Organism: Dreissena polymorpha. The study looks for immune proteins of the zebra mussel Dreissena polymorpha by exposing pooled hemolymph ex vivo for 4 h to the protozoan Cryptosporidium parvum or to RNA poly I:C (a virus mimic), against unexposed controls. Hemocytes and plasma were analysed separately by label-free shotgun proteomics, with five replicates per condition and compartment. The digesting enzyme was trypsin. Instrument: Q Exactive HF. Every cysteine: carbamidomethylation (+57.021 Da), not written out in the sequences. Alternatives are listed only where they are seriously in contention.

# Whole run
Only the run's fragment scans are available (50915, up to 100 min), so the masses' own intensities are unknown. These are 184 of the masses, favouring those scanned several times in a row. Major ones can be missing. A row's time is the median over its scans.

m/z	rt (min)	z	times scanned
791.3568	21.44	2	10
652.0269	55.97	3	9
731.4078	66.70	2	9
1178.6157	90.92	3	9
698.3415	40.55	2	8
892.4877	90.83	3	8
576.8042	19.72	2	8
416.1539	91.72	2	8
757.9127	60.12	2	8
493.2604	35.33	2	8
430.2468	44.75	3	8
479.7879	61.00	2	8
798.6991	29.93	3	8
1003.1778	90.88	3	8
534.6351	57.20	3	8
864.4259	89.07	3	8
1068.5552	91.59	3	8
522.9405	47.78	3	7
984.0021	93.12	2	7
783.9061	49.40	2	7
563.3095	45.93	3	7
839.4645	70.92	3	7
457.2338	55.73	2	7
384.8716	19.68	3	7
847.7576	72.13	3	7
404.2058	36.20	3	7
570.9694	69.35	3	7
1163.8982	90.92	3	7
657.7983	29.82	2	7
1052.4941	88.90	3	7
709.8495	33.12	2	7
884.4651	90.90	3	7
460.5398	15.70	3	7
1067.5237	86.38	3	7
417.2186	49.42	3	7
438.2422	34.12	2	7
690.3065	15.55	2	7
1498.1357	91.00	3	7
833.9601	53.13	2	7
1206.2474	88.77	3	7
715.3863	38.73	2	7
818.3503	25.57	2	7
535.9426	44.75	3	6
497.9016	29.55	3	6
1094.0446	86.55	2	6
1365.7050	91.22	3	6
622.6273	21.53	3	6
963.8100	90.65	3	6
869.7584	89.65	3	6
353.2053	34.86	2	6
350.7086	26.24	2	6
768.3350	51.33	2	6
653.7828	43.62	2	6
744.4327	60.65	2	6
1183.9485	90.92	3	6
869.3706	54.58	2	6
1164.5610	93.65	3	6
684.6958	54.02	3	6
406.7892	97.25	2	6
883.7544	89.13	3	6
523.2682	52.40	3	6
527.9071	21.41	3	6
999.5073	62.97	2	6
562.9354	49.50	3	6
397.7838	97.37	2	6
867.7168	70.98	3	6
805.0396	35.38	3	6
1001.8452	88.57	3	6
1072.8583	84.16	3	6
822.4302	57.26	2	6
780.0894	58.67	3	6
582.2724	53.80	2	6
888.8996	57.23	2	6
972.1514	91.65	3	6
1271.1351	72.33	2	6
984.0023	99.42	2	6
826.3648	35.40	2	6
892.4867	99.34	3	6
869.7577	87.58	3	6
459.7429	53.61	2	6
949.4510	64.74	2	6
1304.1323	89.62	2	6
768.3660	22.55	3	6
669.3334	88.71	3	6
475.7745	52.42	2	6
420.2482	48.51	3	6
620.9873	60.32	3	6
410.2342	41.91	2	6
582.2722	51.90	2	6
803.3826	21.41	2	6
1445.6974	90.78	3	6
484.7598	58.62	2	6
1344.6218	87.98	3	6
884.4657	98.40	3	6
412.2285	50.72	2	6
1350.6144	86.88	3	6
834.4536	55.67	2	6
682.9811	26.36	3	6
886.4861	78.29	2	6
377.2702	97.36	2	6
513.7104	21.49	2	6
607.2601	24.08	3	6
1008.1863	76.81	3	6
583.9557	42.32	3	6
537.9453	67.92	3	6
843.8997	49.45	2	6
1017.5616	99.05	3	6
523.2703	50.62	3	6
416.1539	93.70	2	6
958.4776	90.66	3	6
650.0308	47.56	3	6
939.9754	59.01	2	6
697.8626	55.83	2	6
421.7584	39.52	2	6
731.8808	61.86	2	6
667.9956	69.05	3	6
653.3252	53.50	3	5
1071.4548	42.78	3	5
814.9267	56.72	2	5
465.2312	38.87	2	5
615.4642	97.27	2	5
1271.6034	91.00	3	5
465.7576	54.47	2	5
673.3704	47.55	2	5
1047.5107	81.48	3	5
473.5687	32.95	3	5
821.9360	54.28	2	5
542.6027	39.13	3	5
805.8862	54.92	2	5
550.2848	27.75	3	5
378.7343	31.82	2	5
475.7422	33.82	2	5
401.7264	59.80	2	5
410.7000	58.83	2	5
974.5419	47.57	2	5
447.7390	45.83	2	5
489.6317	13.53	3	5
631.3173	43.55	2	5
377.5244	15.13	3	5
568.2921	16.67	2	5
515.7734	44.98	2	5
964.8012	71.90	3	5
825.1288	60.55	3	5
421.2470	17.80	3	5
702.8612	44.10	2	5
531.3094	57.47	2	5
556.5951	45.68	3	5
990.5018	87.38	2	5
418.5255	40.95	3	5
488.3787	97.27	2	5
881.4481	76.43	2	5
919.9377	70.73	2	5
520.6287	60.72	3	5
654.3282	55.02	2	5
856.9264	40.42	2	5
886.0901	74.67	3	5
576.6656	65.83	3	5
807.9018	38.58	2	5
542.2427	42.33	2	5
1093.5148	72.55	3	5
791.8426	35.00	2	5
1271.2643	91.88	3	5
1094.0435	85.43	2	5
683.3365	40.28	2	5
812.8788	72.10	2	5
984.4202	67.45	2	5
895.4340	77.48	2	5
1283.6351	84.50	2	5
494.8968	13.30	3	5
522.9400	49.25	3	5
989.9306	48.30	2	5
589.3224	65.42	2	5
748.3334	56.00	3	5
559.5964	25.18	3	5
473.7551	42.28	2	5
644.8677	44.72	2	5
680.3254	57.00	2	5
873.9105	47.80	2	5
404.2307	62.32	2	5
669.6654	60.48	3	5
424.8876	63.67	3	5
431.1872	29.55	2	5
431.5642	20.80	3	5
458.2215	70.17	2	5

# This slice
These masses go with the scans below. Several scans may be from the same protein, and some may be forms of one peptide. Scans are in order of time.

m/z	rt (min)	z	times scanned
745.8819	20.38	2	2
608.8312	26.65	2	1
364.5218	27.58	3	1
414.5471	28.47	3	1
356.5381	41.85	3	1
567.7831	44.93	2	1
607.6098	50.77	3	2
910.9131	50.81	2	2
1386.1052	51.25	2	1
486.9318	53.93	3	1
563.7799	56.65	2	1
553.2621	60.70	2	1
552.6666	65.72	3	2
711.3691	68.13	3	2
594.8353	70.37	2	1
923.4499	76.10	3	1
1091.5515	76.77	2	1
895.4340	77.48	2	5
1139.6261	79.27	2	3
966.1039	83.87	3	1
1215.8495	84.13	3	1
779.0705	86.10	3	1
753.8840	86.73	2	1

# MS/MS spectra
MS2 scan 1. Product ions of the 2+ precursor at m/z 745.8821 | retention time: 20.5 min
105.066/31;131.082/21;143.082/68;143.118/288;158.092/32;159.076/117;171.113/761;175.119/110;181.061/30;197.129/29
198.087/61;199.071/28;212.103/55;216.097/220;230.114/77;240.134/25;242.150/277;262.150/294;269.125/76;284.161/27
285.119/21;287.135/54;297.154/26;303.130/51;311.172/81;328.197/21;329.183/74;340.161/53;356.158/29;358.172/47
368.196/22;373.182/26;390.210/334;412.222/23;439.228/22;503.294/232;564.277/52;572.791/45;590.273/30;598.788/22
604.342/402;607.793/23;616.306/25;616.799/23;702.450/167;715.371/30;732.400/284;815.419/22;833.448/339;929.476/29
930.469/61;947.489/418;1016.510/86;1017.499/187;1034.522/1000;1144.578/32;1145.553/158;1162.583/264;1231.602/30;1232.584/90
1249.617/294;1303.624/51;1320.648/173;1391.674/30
What it could be:
1. VAASQSNTQTLQSR	very high, 99%
From: C1q domain-containing protein (DPMN_185271, A0A9D4DLV8)
What each peak is: {"int(AS-CO)": 131.082, "int(AA)": 143.082, "a2+": 143.118, "y1-NH3+": 158.092, "int(AS)": 159.076, "b2+": 171.113, "y1+": 175.119, "int(SQ-H2O)": 198.087, "int(TQ-H2O)": 212.103, "int(SQ)": 216.097, "int(TQ)": 230.114, "b3+": 242.150, "y2+": 262.150, "int(ASQ-H2O)": 269.125, "int(SQS-H2O)": 285.119, "int(ASQ)": 287.135, "int(SQS)": 303.130, "b4-H2O+": 311.172, "b4+": 329.183, "int(AASQ)": 358.172, "y3-NH3+": 373.182, "y3+": 390.210, "b5-H2O+": 439.228, "y4+": 503.294, "y10-H2O++": 572.791, "y5+": 604.342, "y11-H2O++": 616.306, "y11-NH3++": 616.799, "y6-NH3+": 715.371, "y6+": 732.400, "y7+": 833.448, "y8-H2O+": 929.476, "y8-NH3+": 930.469, "y8+": 947.489, "y9-H2O+": 1016.510, "y9-NH3+": 1017.499, "y9+": 1034.522, "y10-H2O+": 1144.578, "y10-NH3+": 1145.553, "y10+": 1162.583, "y11-H2O+": 1231.602, "y11-NH3+": 1232.584, "y11+": 1249.617, "y12-NH3+": 1303.624, "y12+": 1320.648}

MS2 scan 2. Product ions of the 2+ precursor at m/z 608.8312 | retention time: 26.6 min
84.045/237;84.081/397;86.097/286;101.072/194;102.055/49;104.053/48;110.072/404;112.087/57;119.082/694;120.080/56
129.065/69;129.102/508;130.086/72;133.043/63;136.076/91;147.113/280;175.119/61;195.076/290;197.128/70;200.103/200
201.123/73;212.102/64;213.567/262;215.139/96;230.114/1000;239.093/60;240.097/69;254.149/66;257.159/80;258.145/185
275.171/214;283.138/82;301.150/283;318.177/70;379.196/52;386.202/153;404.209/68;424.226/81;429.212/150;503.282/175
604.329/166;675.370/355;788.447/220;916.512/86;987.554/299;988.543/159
What it could be:
1. TQAQIATVEQK	very high, 99%
From: C1q domain-containing protein (DPMN_185271, A0A9D4DLV8)
What each peak is: {"imm(E-H2O)": 84.045, "imm(K-NH3)": 84.081, "imm(L/I)": 86.097, "imm(Q)": 101.072, "imm(E)": 102.055, "y1-H2O+": 129.102, "y1-NH3+": 130.086, "y1+": 147.113, "int(QA)": 200.103, "int(TV)": 201.123, "b2-H2O+": 212.102, "b2+": 230.114, "y2-H2O+": 257.159, "y2-NH3+": 258.145, "y2+": 275.171, "b3-H2O+": 283.138, "b3+": 301.150, "y3-H2O+": 386.202, "y3+": 404.209, "b4+": 429.212, "y4+": 503.282, "y5+": 604.329, "y6+": 675.370, "y7+": 788.447, "y8+": 916.512, "y9+": 987.554}

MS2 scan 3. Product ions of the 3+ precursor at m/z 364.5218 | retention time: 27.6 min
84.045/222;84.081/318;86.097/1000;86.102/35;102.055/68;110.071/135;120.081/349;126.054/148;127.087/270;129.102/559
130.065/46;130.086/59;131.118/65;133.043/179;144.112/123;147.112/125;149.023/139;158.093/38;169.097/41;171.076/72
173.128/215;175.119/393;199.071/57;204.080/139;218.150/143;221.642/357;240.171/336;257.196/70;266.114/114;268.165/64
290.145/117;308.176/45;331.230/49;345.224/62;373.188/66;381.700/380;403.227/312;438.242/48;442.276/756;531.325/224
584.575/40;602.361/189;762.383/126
What it could be:
1. ESLCAKLDR	very high, 99%
From: Alpha-2-macroglobulin (DPMN_107739, A0A9D4K7I7)
What each peak is: {"imm(E-H2O)": 84.045, "imm(K-NH3)": 84.081, "imm(L/I)": 86.097, "a1+": 102.055, "imm(C(cam))": 133.043, "y1-NH3+": 158.093, "y1+": 175.119, "b2-H2O+": 199.071, "y2+": 290.145, "y6-NH3++": 373.188, "y6++": 381.700, "y3+": 403.227, "y7++": 438.242, "y4+": 531.325, "y5+": 602.361, "y6+": 762.383}

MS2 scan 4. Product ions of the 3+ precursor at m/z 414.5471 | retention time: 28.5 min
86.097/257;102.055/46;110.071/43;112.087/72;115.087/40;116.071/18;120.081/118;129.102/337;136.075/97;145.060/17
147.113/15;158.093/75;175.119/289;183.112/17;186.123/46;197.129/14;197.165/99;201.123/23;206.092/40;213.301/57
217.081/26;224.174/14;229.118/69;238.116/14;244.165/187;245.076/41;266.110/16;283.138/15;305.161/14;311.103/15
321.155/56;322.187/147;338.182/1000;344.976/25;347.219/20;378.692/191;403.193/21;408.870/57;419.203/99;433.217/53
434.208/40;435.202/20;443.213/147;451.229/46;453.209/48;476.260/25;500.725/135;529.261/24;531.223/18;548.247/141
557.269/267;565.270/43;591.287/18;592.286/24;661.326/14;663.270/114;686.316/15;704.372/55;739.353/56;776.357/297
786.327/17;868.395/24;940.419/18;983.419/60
What it could be:
1. KLDEFRDYR	very high, 99%
From: F-actin cross-linking protein (DPMN_090261, A0A9D4KXE1)
What each peak is: {"imm(L/I)": 86.097, "imm(E)": 102.055, "imm(R-NH3)": 112.087, "imm(F)": 120.081, "imm(Y)": 136.075, "y1-NH3+": 158.093, "y1+": 175.119, "int(LD-CO)": 201.123, "int(DE-CO)": 217.081, "b2-H2O+": 224.174, "int(LD)": 229.118, "int(DE)": 245.076, "y4++": 305.161, "y2-NH3+": 321.155, "y2+": 338.182, "y5++": 378.692, "prec-NH3+++": 408.870, "int(FRD)": 419.203, "int(EFR)": 433.217, "y6-H2O++": 434.208, "y3-H2O+": 435.202, "y6++": 443.213, "y3+": 453.209, "y7++": 500.725, "int(DEFR)": 548.247, "y8++": 557.269, "y4-NH3+": 592.286, "y5-NH3+": 739.353, "y6-NH3+": 868.395, "y7-NH3+": 983.419}

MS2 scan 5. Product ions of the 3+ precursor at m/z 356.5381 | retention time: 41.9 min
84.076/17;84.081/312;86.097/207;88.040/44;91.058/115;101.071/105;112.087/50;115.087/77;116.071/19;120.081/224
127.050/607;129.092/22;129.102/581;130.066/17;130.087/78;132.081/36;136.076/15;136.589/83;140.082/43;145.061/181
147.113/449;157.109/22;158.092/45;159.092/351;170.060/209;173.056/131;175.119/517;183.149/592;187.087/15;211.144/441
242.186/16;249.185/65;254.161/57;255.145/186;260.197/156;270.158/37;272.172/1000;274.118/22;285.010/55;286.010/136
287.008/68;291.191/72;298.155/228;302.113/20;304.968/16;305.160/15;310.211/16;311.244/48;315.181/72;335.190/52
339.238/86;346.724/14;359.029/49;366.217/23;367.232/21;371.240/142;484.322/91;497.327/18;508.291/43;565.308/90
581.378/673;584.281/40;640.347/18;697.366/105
What it could be:
1. SHYVPVLPR	high, 85%
2. SHYVPLVPR	very low, 10%
These differ by one swap of neighbours.
From: Uncharacterized protein (DPMN_152613, A0A9D4J7H8)
What each peak is for the leading candidate: {"imm(L/I)": 86.097, "imm(R-NH3)": 112.087, "imm(Y)": 136.076, "y2++": 136.589, "y1-H2O+": 157.109, "y1-NH3+": 158.092, "y1+": 175.119, "y2-H2O+": 254.161, "y2-NH3+": 255.145, "y2+": 272.172, "y5++": 291.191, "int(PVL)": 310.211, "y4+": 484.322, "y5+": 581.378, "b5+": 584.281}

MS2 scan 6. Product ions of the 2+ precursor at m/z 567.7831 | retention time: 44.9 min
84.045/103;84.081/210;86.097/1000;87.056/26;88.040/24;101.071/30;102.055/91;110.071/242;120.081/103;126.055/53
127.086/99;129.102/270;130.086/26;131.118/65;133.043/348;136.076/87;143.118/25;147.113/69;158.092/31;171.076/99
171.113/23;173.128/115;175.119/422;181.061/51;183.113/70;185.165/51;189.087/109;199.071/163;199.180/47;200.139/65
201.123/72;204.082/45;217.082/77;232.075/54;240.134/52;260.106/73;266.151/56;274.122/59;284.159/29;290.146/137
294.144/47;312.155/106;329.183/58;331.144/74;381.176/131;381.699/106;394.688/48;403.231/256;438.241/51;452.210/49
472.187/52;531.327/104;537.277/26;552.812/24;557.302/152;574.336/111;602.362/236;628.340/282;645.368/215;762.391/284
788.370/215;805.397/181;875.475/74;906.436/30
What it could be: no reliable match

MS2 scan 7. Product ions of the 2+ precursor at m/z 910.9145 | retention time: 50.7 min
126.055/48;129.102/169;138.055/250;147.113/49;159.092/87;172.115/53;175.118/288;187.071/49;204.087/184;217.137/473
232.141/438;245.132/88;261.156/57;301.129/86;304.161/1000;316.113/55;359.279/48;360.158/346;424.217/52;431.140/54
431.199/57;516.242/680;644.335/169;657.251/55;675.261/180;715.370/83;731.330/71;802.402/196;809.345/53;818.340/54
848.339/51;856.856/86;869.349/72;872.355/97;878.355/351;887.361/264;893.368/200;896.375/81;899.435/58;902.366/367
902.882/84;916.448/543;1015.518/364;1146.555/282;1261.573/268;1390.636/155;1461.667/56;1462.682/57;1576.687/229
What it could be:
1. MLDAEDMVNSAKPDER	very high, 99%
From: F-actin cross-linking protein (DPMN_090261, A0A9D4KXE1)
What each peak is: {"y1+": 175.118, "int(DA)": 187.071, "a2+": 217.137, "b2+": 245.132, "y2+": 304.161, "int(DAE)": 316.113, "b3+": 360.158, "int(DAED)": 431.140, "b4+": 431.199, "y4+": 516.242, "y5+": 644.335, "b6-H2O+": 657.251, "b6+": 675.261, "y6+": 715.370, "y13++": 731.330, "y7+": 802.402, "b8-H2O+": 887.361, "y8-NH3+": 899.435, "y8+": 916.448, "y9+": 1015.518, "y10+": 1146.555, "y11+": 1261.573, "y12+": 1390.636, "y13+": 1461.667, "y13+ isotope": 1462.682, "y14+": 1576.687}

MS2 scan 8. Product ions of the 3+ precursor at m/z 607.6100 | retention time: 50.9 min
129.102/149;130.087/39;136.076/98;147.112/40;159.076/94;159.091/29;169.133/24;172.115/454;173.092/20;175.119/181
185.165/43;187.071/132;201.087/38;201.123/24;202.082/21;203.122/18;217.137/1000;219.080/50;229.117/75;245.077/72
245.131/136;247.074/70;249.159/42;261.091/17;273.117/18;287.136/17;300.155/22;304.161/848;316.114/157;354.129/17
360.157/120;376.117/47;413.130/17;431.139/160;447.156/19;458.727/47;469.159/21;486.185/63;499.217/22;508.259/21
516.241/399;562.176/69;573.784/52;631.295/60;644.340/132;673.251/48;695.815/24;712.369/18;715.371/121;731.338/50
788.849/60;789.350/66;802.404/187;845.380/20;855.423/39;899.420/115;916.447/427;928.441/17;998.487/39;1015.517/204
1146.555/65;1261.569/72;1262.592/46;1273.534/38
Same neutral mass as scan 7, in a different charge state and at about the same time. Recurring here: that scan's y4+, y5+, y6+, y7+, y8+, y9+, y10+ and y13++.
What it could be:
1. MLDAEDMVNSAKPDER	very high, 99%
From: F-actin cross-linking protein (DPMN_090261, A0A9D4KXE1)
What each peak is: {"int(SA)": 159.076, "int(AE-CO)": 173.092, "y1+": 175.119, "int(DA)": 187.071, "int(AE)": 201.087, "int(LD-CO)": 201.123, "int(NS)": 202.082, "a2+": 217.137, "int(DM-CO)": 219.080, "int(LD)": 229.117, "int(ED)": 245.077, "b2+": 245.131, "int(DM)": 247.074, "int(NSA)": 273.117, "y2-NH3+": 287.136, "int(LDA)": 300.155, "y2+": 304.161, "int(DAE)": 316.114, "b3+": 360.157, "int(EDM)": 376.117, "int(DAED)": 431.139, "int(AEDM)": 447.156, "y8++": 458.727, "y4-NH3+": 499.217, "y9++": 508.259, "y4+": 516.241, "y10++": 573.784, "y11++": 631.295, "y5+": 644.340, "y12++": 695.815, "y6+": 715.371, "y13++": 731.338, "y14++": 788.849, "y14++ isotope": 789.350, "y7+": 802.404, "y8-NH3+": 899.420, "y8+": 916.447, "y9-NH3+": 998.487, "y9+": 1015.517, "y10+": 1146.555}

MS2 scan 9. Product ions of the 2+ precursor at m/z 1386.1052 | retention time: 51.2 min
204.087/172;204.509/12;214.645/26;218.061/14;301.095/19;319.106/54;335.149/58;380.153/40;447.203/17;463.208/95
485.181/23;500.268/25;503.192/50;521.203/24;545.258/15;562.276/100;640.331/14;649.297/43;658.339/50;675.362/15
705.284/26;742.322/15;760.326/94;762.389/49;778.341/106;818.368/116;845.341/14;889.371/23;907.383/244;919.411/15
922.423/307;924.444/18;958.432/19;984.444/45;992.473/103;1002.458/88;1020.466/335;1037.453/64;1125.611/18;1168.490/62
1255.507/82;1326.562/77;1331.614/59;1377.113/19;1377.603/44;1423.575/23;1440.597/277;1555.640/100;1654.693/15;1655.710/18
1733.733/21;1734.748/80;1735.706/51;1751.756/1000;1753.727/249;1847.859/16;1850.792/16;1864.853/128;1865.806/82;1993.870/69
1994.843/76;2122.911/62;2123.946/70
What it could be:
1. TTCGTKEEIPVDNASMDCSIVQCR	moderate, 75%
What each peak is: {"int(CG)": 218.061, "int(TCG-H2O)": 301.095, "int(TCG)": 319.106, "y2+": 335.149, "int(CGTK)": 447.203, "y3+": 463.208, "int(KEEI)": 500.268, "b5-H2O+": 503.192, "b5+": 521.203, "y4-NH3+": 545.258, "y4+": 562.276, "b6+": 649.297, "y5-NH3+": 658.339, "y5+": 675.362, "b7-H2O+": 760.326, "y6+": 762.389, "b7+": 778.341, "b8-H2O+": 889.371, "b8+": 907.383, "y7+": 922.423, "a9+": 992.473, "b9-H2O+": 1002.458, "b9+": 1020.466, "y8+": 1037.453, "y9+": 1168.490, "y10+": 1255.507, "y11+": 1326.562, "b12+": 1331.614, "prec-H2O++": 1377.113, "prec-NH3++": 1377.603, "y12-NH3+": 1423.575, "y12+": 1440.597, "y13+": 1555.640, "y14+": 1654.693, "y14+ isotope": 1655.710, "y15-H2O+": 1733.733, "b16+": 1734.748, "y15+": 1751.756, "y16+": 1864.853, "y17+": 1993.870, "y18+": 2122.911}

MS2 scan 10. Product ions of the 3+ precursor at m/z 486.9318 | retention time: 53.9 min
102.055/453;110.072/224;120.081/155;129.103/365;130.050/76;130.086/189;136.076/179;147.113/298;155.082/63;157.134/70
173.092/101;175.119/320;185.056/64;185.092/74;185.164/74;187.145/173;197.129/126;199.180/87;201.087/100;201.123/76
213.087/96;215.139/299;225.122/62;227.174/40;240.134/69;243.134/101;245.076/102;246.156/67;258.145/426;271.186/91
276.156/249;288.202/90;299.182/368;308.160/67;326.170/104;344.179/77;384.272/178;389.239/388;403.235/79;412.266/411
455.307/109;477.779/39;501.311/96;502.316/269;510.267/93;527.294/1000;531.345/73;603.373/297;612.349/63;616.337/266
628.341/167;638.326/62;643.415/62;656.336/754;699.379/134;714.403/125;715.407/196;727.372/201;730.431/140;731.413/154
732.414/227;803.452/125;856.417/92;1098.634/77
What it could be:
1. RAALDEAETILEK	very high, 99%
From: F-actin cross-linking protein (DPMN_090261, A0A9D4KXE1)
What each peak is: {"imm(E)": 102.055, "y1-H2O+": 129.103, "y1-NH3+": 130.086, "y1+": 147.113, "int(EA-CO)": 173.092, "int(TI-CO)": 187.145, "int(TI-H2O)": 197.129, "int(IL-CO)": 199.180, "int(EA)": 201.087, "int(TI)": 215.139, "int(LE-H2O)": 225.122, "int(IL)": 227.174, "int(LE)": 243.134, "int(DE)": 245.076, "y2-H2O+": 258.145, "a3+": 271.186, "y2+": 276.156, "b3+": 299.182, "int(ETI-H2O)": 326.170, "int(ETI)": 344.179, "a4+": 384.272, "y3+": 389.239, "b4+": 412.266, "b5-NH3+": 510.267, "b5+": 527.294, "y5+": 603.373, "a6+": 628.341, "b6-H2O+": 638.326, "b6+": 656.336, "a7+": 699.379, "y6-H2O+": 714.403, "b7+": 727.372, "y6+": 732.414, "y7+": 803.452, "b8+": 856.417}

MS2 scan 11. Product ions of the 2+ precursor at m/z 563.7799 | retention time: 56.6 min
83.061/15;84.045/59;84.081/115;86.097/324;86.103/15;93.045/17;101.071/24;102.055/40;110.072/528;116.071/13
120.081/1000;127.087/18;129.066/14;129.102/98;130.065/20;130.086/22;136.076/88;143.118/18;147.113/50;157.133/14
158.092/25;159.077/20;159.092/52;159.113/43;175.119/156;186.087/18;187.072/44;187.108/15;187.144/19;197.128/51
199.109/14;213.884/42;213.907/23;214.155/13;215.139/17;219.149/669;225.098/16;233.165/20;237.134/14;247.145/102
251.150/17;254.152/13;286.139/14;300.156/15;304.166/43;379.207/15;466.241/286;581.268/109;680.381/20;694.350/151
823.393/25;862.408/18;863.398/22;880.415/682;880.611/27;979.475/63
What it could be:
1. FVGELDSGFR	very high, 99%
From: Translin (DPMN_176342, A0A9D4EB35)
What each peak is: {"imm(E-H2O)": 84.045, "imm(L/I)": 86.097, "imm(E)": 102.055, "imm(F)": 120.081, "y1-NH3+": 158.092, "int(GE-CO)": 159.077, "y1+": 175.119, "int(GE)": 187.072, "a2+": 219.149, "b2+": 247.145, "int(VGE)": 286.139, "int(GEL)": 300.156, "b3+": 304.166, "y3+": 379.207, "y4+": 466.241, "y5+": 581.268, "y6+": 694.350, "y7+": 823.393, "y8-H2O+": 862.408, "y8+": 880.415, "y9+": 979.475}

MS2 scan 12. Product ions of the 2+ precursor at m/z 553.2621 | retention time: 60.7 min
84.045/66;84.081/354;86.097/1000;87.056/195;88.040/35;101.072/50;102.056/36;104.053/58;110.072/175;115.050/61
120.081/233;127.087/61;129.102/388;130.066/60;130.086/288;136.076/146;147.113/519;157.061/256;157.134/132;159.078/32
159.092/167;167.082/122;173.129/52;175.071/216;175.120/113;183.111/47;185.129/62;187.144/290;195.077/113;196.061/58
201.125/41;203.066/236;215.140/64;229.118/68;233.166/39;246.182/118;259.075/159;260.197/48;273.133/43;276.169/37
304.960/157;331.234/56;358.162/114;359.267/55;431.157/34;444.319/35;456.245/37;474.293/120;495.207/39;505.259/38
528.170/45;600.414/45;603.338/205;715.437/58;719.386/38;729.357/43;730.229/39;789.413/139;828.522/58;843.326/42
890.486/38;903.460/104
What it could be:
1. SDNWEDLVK	very high, 99%
From: Clathrin heavy chain (DPMN_010657, A0A9D4N2J7)
What each peak is: {"imm(E-H2O)": 84.045, "imm(K-NH3)": 84.081, "imm(L/I)": 86.097, "imm(N)": 87.056, "imm(D)": 88.040, "imm(E)": 102.056, "y1-H2O+": 129.102, "y1-NH3+": 130.086, "y1+": 147.113, "imm(W)": 159.092, "a2+": 175.071, "int(DL-CO)": 201.125, "b2+": 203.066, "int(DL)": 229.118, "y2+": 246.182, "int(EDL)": 358.162, "y3+": 359.267, "int(WED)": 431.157, "y4+": 474.293, "y5+": 603.338, "b6-NH3+": 730.229, "y6+": 789.413, "b7-NH3+": 843.326, "y7+": 903.460}

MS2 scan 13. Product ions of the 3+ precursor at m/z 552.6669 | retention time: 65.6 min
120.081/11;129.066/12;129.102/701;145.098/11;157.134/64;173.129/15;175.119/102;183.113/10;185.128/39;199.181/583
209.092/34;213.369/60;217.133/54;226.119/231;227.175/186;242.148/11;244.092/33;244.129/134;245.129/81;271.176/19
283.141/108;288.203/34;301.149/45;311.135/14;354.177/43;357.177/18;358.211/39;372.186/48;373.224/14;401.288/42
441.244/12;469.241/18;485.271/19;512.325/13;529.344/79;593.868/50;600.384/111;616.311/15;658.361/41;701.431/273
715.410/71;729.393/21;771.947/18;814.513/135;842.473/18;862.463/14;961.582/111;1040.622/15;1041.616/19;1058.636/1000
What it could be:
1. ILAGDKPFITAQILR	very high, 99%
From: F-actin cross-linking protein (DPMN_090261, A0A9D4KXE1)
What each peak is: {"imm(F)": 120.081, "int(AG)": 129.066, "int(LA-CO)": 157.134, "y1+": 175.119, "int(LA)": 185.128, "a2+": 199.181, "int(PF-CO)": 217.133, "b2+": 227.175, "int(QI)": 242.148, "int(AGD)": 244.092, "int(DK)": 244.129, "int(PF)": 245.129, "y2-NH3+": 271.176, "y2+": 288.203, "int(GDK)": 301.149, "int(LAGD)": 357.177, "int(PFI)": 358.211, "int(AGDK)": 372.186, "int(KPF)": 373.224, "y3+": 401.288, "y4+": 529.344, "y10++": 593.868, "y5+": 600.384, "y6+": 701.431, "y13++": 715.410, "y14++": 771.947, "y7+": 814.513, "b8+": 842.473, "y8+": 961.582, "y9-H2O+": 1040.622, "y9-NH3+": 1041.616, "y9+": 1058.636}

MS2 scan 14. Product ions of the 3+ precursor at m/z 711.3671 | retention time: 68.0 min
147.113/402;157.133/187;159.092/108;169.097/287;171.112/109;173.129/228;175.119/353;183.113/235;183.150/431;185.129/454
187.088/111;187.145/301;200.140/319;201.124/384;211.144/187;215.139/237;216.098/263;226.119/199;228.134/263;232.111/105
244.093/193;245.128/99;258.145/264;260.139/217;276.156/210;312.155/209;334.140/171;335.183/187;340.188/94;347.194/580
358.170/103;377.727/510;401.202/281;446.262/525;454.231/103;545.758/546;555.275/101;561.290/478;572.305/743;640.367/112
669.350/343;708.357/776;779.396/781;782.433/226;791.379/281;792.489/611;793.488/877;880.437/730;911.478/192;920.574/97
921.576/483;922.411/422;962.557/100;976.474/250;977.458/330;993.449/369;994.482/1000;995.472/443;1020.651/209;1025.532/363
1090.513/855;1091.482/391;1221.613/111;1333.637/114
What it could be:
1. LTKDNPIENLNTAFDVAEK	very high, 99%
From: F-actin cross-linking protein (DPMN_090261, A0A9D4KXE1)
What each peak is: {"y1+": 147.113, "int(VA)": 171.112, "int(PI-CO)": 183.150, "a2+": 187.145, "int(NL-CO)": 200.140, "int(PI)": 211.144, "b2+": 215.139, "int(NT)": 216.098, "int(NL)": 228.134, "int(EN)": 244.093, "y2-H2O+": 258.145, "y2+": 276.156, "int(AFD)": 334.140, "b6++": 335.183, "int(PIE)": 340.188, "y3+": 347.194, "int(KDN)": 358.170, "y4+": 446.262, "int(NPIE)": 454.231, "b5-NH3+": 555.275, "y5+": 561.290, "b5+": 572.305, "y6+": 708.357, "y7+": 779.396, "y8+": 880.437, "b8+": 911.478, "y9-H2O+": 976.474, "y9-NH3+": 977.458, "y9+": 994.482, "b9+": 1025.532, "y11+": 1221.613, "y12-NH3+": 1333.637}

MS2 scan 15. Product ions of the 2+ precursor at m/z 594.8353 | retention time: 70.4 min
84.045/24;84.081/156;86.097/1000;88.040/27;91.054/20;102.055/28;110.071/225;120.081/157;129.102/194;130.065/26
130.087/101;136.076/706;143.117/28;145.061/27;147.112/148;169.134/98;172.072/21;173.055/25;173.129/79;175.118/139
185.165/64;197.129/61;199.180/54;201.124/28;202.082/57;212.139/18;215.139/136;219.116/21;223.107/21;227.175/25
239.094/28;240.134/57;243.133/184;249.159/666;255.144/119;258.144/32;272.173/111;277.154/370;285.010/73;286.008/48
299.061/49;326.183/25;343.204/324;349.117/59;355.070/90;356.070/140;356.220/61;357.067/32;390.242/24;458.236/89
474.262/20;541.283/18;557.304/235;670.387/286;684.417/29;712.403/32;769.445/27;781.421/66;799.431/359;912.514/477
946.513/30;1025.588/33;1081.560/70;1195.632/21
What it could be:
1. YLLEIVDAPR	very high, 99%
From: Ig-like domain-containing protein (DPMN_147648, A0A9D4FE31)
What each peak is: {"imm(E-H2O)": 84.045, "imm(L/I)": 86.097, "imm(D)": 88.040, "imm(E)": 102.055, "imm(Y)": 136.076, "y1+": 175.118, "int(LL-CO)": 199.180, "int(LE-CO)": 215.139, "int(LL)": 227.175, "int(LE)": 243.133, "a2+": 249.159, "y2-NH3+": 255.144, "y2+": 272.173, "b2+": 277.154, "y3-NH3+": 326.183, "int(LLE)": 356.220, "b3+": 390.242, "y4+": 458.236, "y5+": 557.304, "y6+": 670.387, "y7-H2O+": 781.421, "y7+": 799.431, "y8+": 912.514}

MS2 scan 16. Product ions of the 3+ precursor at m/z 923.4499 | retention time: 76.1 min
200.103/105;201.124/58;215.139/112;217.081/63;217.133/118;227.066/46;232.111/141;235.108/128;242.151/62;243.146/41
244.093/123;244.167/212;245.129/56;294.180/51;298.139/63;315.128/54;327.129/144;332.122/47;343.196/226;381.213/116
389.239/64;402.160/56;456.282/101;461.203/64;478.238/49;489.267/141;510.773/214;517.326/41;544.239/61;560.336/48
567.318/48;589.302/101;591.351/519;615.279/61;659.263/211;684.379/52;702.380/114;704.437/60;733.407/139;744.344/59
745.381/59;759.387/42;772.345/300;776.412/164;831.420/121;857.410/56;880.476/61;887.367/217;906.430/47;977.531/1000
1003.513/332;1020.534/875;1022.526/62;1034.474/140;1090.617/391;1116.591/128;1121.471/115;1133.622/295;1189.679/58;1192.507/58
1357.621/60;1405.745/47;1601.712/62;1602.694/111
What it could be: no reliable match

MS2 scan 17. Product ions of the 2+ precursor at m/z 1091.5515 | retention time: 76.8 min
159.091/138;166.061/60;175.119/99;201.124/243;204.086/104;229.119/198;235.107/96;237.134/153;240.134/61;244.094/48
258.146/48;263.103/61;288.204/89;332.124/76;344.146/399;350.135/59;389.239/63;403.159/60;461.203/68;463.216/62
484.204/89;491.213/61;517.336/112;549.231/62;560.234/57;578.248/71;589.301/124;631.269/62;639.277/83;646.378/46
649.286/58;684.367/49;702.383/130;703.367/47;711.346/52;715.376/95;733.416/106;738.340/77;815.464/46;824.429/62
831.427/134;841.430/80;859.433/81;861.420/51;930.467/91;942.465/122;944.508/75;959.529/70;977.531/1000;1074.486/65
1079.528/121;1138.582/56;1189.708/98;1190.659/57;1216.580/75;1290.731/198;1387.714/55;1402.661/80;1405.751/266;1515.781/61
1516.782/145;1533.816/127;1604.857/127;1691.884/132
What it could be:
1. DIDFSAQDTVLPFSEKLEK	very high, 99%
From: Alpha-2-macroglobulin (DPMN_107739, A0A9D4K7I7)
What each peak is: {"a2+": 201.124, "b2+": 229.119, "int(FS)": 235.107, "int(QD)": 244.094, "y2-H2O+": 258.146, "int(DF)": 263.103, "int(DFS-H2O)": 332.124, "b3+": 344.146, "int(DFS)": 350.135, "y3+": 389.239, "int(PFSE)": 461.203, "a4+": 463.216, "b4+": 491.213, "y4+": 517.336, "b5-H2O+": 560.234, "b5+": 578.248, "int(PFSEK)": 589.301, "b6-H2O+": 631.269, "y5+": 646.378, "b6+": 649.286, "int(PFSEKL)": 702.383, "y6+": 733.416, "y8-H2O+": 959.529, "y8+": 977.531, "b10-H2O+": 1074.486, "y11+": 1290.731, "y12+": 1405.751, "y13-NH3+": 1516.782, "y13+": 1533.816, "y14+": 1604.857, "y15+": 1691.884}

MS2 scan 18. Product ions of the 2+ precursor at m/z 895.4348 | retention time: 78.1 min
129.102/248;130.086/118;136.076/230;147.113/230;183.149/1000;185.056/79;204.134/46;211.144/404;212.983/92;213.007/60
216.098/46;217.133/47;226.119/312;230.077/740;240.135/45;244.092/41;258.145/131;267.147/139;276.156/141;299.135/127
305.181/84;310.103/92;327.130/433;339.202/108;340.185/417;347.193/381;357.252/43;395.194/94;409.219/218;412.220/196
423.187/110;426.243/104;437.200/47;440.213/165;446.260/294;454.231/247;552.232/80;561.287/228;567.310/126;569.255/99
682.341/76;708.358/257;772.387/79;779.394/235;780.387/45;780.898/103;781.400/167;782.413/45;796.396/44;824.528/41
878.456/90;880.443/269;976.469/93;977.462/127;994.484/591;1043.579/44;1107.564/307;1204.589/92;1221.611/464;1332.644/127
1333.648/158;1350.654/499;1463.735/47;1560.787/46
Compared with scan 14, the neutral mass is about 342.22 Da lighter. Shared peaks include scan 14's y3+, y4+, y5+, y6+, y7+, y8+, y9+ and y11+. Moved by the same mass: scan 14's b5+ to 230.077 (b2+ here), b8+ to 569.255 (b5+ here).
What it could be:
1. DNPIENLNTAFDVAEK	very high, 99%
From: F-actin cross-linking protein (DPMN_090261, A0A9D4KXE1)
What each peak is: {"y1-H2O+": 129.102, "y1-NH3+": 130.086, "y1+": 147.113, "int(PI-CO)": 183.149, "int(PI)": 211.144, "int(NT)": 216.098, "b2+": 230.077, "int(EN)": 244.092, "y2-H2O+": 258.145, "y2+": 276.156, "a3+": 299.135, "b3-NH3+": 310.103, "b3+": 327.130, "int(PIE)": 340.185, "y3+": 347.193, "a4+": 412.220, "b4-NH3+": 423.187, "b4+": 440.213, "y4+": 446.260, "int(NPIE)": 454.231, "b5-NH3+": 552.232, "y5+": 561.287, "int(PIENL)": 567.310, "b5+": 569.255, "y6+": 708.358, "y14-NH3++": 772.387, "y7+": 779.394, "y14++": 780.898, "y14++ isotope": 781.400, "y8+": 880.443, "y9-H2O+": 976.469, "y9-NH3+": 977.462, "y9+": 994.484, "y10+": 1107.564, "y11-NH3+": 1204.589, "y11+": 1221.611, "y12-H2O+": 1332.644, "y12-H2O+ isotope": 1333.648, "y12+": 1350.654, "y13+": 1463.735, "y14+": 1560.787}

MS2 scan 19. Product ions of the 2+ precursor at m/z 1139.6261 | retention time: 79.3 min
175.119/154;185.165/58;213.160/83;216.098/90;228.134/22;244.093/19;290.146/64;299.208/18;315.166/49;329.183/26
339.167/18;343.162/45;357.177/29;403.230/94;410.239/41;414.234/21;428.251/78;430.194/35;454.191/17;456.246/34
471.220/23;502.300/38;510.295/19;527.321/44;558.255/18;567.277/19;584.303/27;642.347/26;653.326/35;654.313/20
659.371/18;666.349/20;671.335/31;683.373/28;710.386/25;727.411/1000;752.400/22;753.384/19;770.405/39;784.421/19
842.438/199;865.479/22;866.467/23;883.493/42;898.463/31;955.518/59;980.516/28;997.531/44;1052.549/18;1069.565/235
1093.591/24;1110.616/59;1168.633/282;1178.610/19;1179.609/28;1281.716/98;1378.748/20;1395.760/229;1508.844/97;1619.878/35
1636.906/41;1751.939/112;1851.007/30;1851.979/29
What it could be:
1. DLKAQNIIGTNIVTKIHEDR	high, 85%
From: Uncharacterized protein (DPMN_084124, A0A9D3YA69)
What each peak is: {"y1+": 175.119, "y2+": 290.146, "int(TNI)": 329.183, "b4-H2O+": 410.239, "b4+": 428.251, "b6-NH3+": 653.326, "y7+": 898.463, "y8-NH3+": 980.516, "y8+": 997.531, "y9-NH3+": 1093.591, "y9+": 1110.616, "b11+": 1168.633, "b12+": 1281.716, "y16+": 1851.007}

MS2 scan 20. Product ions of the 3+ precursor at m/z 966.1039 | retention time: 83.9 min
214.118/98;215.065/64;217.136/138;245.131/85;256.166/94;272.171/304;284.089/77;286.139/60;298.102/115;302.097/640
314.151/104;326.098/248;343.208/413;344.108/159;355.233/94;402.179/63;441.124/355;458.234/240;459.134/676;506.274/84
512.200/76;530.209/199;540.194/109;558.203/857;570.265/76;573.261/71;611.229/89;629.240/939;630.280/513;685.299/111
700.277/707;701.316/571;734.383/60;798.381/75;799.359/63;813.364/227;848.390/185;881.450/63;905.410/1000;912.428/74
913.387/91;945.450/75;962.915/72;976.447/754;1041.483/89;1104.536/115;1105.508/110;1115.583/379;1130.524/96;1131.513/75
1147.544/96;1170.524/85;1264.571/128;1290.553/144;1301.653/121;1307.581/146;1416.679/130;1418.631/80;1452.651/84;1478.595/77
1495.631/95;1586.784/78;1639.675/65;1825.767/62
What it could be:
1. IMSIVDPN[+0.9840]HSGYVTFECFLDFM[+15.9949]TR	very low, 30%
From: F-actin cross-linking protein (DPMN_090261, A0A9D4KXE1), if the peptide is right
What each peak is: {"a2+": 217.136, "b2+": 245.131, "b3-H2O+": 314.151, "y4-CH4SO+": 506.274, "y4+": 570.265, "y5+": 685.299, "y6-CH4SO+": 734.383, "y6+": 798.381, "y7-CH4SO+": 881.450, "y7+": 945.450, "b17++": 976.447, "y8-CH4SO+": 1041.483, "y9-CH4SO+": 1170.524}

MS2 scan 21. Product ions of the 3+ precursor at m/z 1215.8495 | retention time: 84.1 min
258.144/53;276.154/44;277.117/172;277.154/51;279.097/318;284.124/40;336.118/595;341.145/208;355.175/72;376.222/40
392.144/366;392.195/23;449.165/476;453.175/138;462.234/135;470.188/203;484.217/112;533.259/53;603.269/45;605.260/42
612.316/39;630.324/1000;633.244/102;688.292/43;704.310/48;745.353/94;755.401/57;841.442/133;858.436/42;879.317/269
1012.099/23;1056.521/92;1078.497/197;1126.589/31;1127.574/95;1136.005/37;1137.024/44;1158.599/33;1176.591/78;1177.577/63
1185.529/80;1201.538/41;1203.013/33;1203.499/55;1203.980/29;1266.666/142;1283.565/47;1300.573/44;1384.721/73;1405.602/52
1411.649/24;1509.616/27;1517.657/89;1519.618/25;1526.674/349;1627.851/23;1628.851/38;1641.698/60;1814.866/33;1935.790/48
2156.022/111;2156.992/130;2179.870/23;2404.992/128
What it could be:
1. [+42.0106]-AYDGYPQDEYMDPEDEWDREQLLDPAWEK	very high, 99%
From: F-actin cross-linking protein (DPMN_090261, A0A9D4KXE1)
What each peak is: {"y2-H2O+": 258.144, "y2+": 276.154, "b2+": 277.117, "int(YD)": 279.097, "int(DPA)": 284.124, "int(YDG)": 336.118, "int(PQD)": 341.145, "int(PAW)": 355.175, "b3+": 392.144, "b4+": 449.165, "y3+": 462.234, "int(PQDE)": 470.188, "int(PAWE)": 484.217, "y5-H2O+": 612.316, "y5+": 630.324, "y6+": 745.353, "y7+": 858.436, "y17++": 1078.497, "y18++": 1136.005, "y19++": 1201.538, "y11+": 1384.721, "y24++": 1517.657, "y14+": 1814.866}

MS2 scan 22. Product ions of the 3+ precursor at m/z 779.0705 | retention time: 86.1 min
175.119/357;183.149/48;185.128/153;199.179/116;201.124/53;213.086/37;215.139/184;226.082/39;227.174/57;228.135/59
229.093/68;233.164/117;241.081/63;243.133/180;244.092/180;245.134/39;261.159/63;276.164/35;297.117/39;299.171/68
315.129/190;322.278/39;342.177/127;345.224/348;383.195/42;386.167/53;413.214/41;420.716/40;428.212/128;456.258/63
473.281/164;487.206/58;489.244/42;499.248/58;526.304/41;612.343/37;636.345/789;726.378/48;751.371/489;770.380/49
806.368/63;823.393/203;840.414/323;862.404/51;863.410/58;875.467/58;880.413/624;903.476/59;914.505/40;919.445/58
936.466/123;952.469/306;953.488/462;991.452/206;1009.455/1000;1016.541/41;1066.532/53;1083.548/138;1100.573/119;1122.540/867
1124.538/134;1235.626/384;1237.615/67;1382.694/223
What it could be:
1. AINEALNNLFILEEDYQGLR	very high, 99%
From: Clathrin heavy chain (DPMN_010657, A0A9D4N2J7)
What each peak is: {"y1+": 175.119, "b2+": 185.128, "int(IL-CO)": 199.179, "int(LE-CO)": 215.139, "int(NE-H2O)": 226.082, "int(IL)": 227.174, "int(IN)": 228.135, "int(NN)": 229.093, "int(LF-CO)": 233.164, "int(LE)": 243.133, "int(NE)": 244.092, "int(LF)": 261.159, "int(NEA-H2O)": 297.117, "b3+": 299.171, "int(NEA)": 315.129, "int(LNN)": 342.177, "y3+": 345.224, "int(ALNN)": 413.214, "b4+": 428.212, "y4-NH3+": 456.258, "y4+": 473.281, "int(LEED)": 487.206, "int(NNLF)": 489.244, "b5+": 499.248, "y5+": 636.345, "b7+": 726.378, "y6+": 751.371, "b8-NH3+": 823.393, "b8+": 840.414, "y7-H2O+": 862.404, "y7+": 880.413, "b9-NH3+": 936.466, "y8-H2O+": 991.452, "y8+": 1009.455, "b10-NH3+": 1083.548, "b10+": 1100.573, "y9+": 1122.540, "y10+": 1235.626, "y11+": 1382.694}

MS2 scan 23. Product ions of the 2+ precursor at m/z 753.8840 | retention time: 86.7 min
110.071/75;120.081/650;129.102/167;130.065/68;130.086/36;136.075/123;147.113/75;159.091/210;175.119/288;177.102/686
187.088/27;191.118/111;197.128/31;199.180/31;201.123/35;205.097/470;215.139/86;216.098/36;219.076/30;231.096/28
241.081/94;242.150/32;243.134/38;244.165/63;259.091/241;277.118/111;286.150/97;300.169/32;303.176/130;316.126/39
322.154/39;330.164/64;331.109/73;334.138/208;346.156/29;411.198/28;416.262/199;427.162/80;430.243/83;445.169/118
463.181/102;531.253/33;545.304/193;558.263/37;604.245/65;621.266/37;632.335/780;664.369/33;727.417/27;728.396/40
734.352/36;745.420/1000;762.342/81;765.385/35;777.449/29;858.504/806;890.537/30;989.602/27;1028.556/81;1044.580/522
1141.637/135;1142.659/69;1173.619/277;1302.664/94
What it could be:
1. GFEEWLLSELQR	very high, 99%
From: F-actin cross-linking protein (DPMN_090261, A0A9D4KXE1)
What each peak is: {"imm(F)": 120.081, "imm(W)": 159.091, "y1+": 175.119, "a2+": 177.102, "b2-H2O+": 187.088, "int(LS)": 201.123, "b2+": 205.097, "int(EL-CO)": 215.139, "int(EE-CO)": 231.096, "int(EE-H2O)": 241.081, "int(LQ)": 242.150, "int(EL)": 243.134, "int(EE)": 259.091, "int(FE)": 277.118, "y2-NH3+": 286.150, "int(WL)": 300.169, "y2+": 303.176, "b3-H2O+": 316.126, "int(LSE)": 330.164, "b3+": 334.138, "y3+": 416.262, "b4-H2O+": 445.169, "b4+": 463.181, "y4+": 545.304, "y5+": 632.335, "y6-H2O+": 727.417, "y6-NH3+": 728.396, "a6+": 734.352, "y6+": 745.420, "b6+": 762.342, "y7+": 858.504, "y8+": 1044.580, "y9+": 1173.619, "y10+": 1302.664}

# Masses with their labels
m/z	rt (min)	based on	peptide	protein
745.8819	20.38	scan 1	VAASQSNTQTLQSR	C1q domain-containing protein (A0A9D4DLV8)
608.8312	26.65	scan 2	TQAQIATVEQK	C1q domain-containing protein (A0A9D4DLV8)
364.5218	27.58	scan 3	ESLCAKLDR	Alpha-2-macroglobulin (A0A9D4K7I7)
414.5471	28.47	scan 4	KLDEFRDYR	F-actin cross-linking protein (A0A9D4KXE1)
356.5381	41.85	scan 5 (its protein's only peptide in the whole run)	SHYVPVLPR	Uncharacterized protein (A0A9D4J7H8) (rests on one peptide)
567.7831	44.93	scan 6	no label	-
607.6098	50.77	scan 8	MLDAEDMVNSAKPDER	F-actin cross-linking protein (A0A9D4KXE1)
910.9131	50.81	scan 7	MLDAEDMVNSAKPDER	F-actin cross-linking protein (A0A9D4KXE1)
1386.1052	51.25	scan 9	TTCGTKEEIPVDNASMDCSIVQCR (uncertain)	-
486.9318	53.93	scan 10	RAALDEAETILEK	F-actin cross-linking protein (A0A9D4KXE1)
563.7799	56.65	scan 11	FVGELDSGFR	Translin (A0A9D4EB35)
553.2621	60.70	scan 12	SDNWEDLVK	Clathrin heavy chain (A0A9D4N2J7)
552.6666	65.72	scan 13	ILAGDKPFITAQILR	F-actin cross-linking protein (A0A9D4KXE1)
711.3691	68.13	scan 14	LTKDNPIENLNTAFDVAEK	F-actin cross-linking protein (A0A9D4KXE1)
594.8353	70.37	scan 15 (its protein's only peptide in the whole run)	YLLEIVDAPR	Ig-like domain-containing protein (A0A9D4FE31) (rests on one peptide)
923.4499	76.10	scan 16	no label	-
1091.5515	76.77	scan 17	DIDFSAQDTVLPFSEKLEK	Alpha-2-macroglobulin (A0A9D4K7I7)
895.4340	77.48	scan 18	DNPIENLNTAFDVAEK	F-actin cross-linking protein (A0A9D4KXE1)
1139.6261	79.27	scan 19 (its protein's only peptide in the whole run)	DLKAQNIIGTNIVTKIHEDR	Uncharacterized protein (A0A9D3YA69) (rests on one peptide)
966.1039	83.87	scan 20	IMSIVDPN[+0.9840]HSGYVTFECFLDFM[+15.9949]TR (only a guess)	F-actin cross-linking protein (A0A9D4KXE1), if the peptide is right
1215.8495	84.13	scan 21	[+42.0106]-AYDGYPQDEYMDPEDEWDREQLLDPAWEK	F-actin cross-linking protein (A0A9D4KXE1)
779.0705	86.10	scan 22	AINEALNNLFILEEDYQGLR	Clathrin heavy chain (A0A9D4N2J7)
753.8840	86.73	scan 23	GFEEWLLSELQR	F-actin cross-linking protein (A0A9D4KXE1)

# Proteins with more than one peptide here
- Scans 1 and 2: 2 peptides of C1q domain-containing protein (DPMN_185271, A0A9D4DLV8). These scans cover residues 57-81 of its 265 residues.
- Scans 3 and 17: 2 peptides of Alpha-2-macroglobulin (DPMN_107739, A0A9D4K7I7). These scans cover residues 1727-1745 and 1754-1762 of its 1786 residues.
- Scans 4, 7, 8, 10, 13, 14, 18, 21 and 23: 8 peptides of F-actin cross-linking protein (DPMN_090261, A0A9D4KXE1). These scans cover residues 2-30, 195-213, 220-235, 311-319, 376-387, 493-505 and 833-847 of its 927 residues. Scan 20 may belong here too.
- Scans 12 and 22: 2 peptides of Clathrin heavy chain (DPMN_010657, A0A9D4N2J7). These scans cover residues 449-457 and 764-783 of its 974 residues.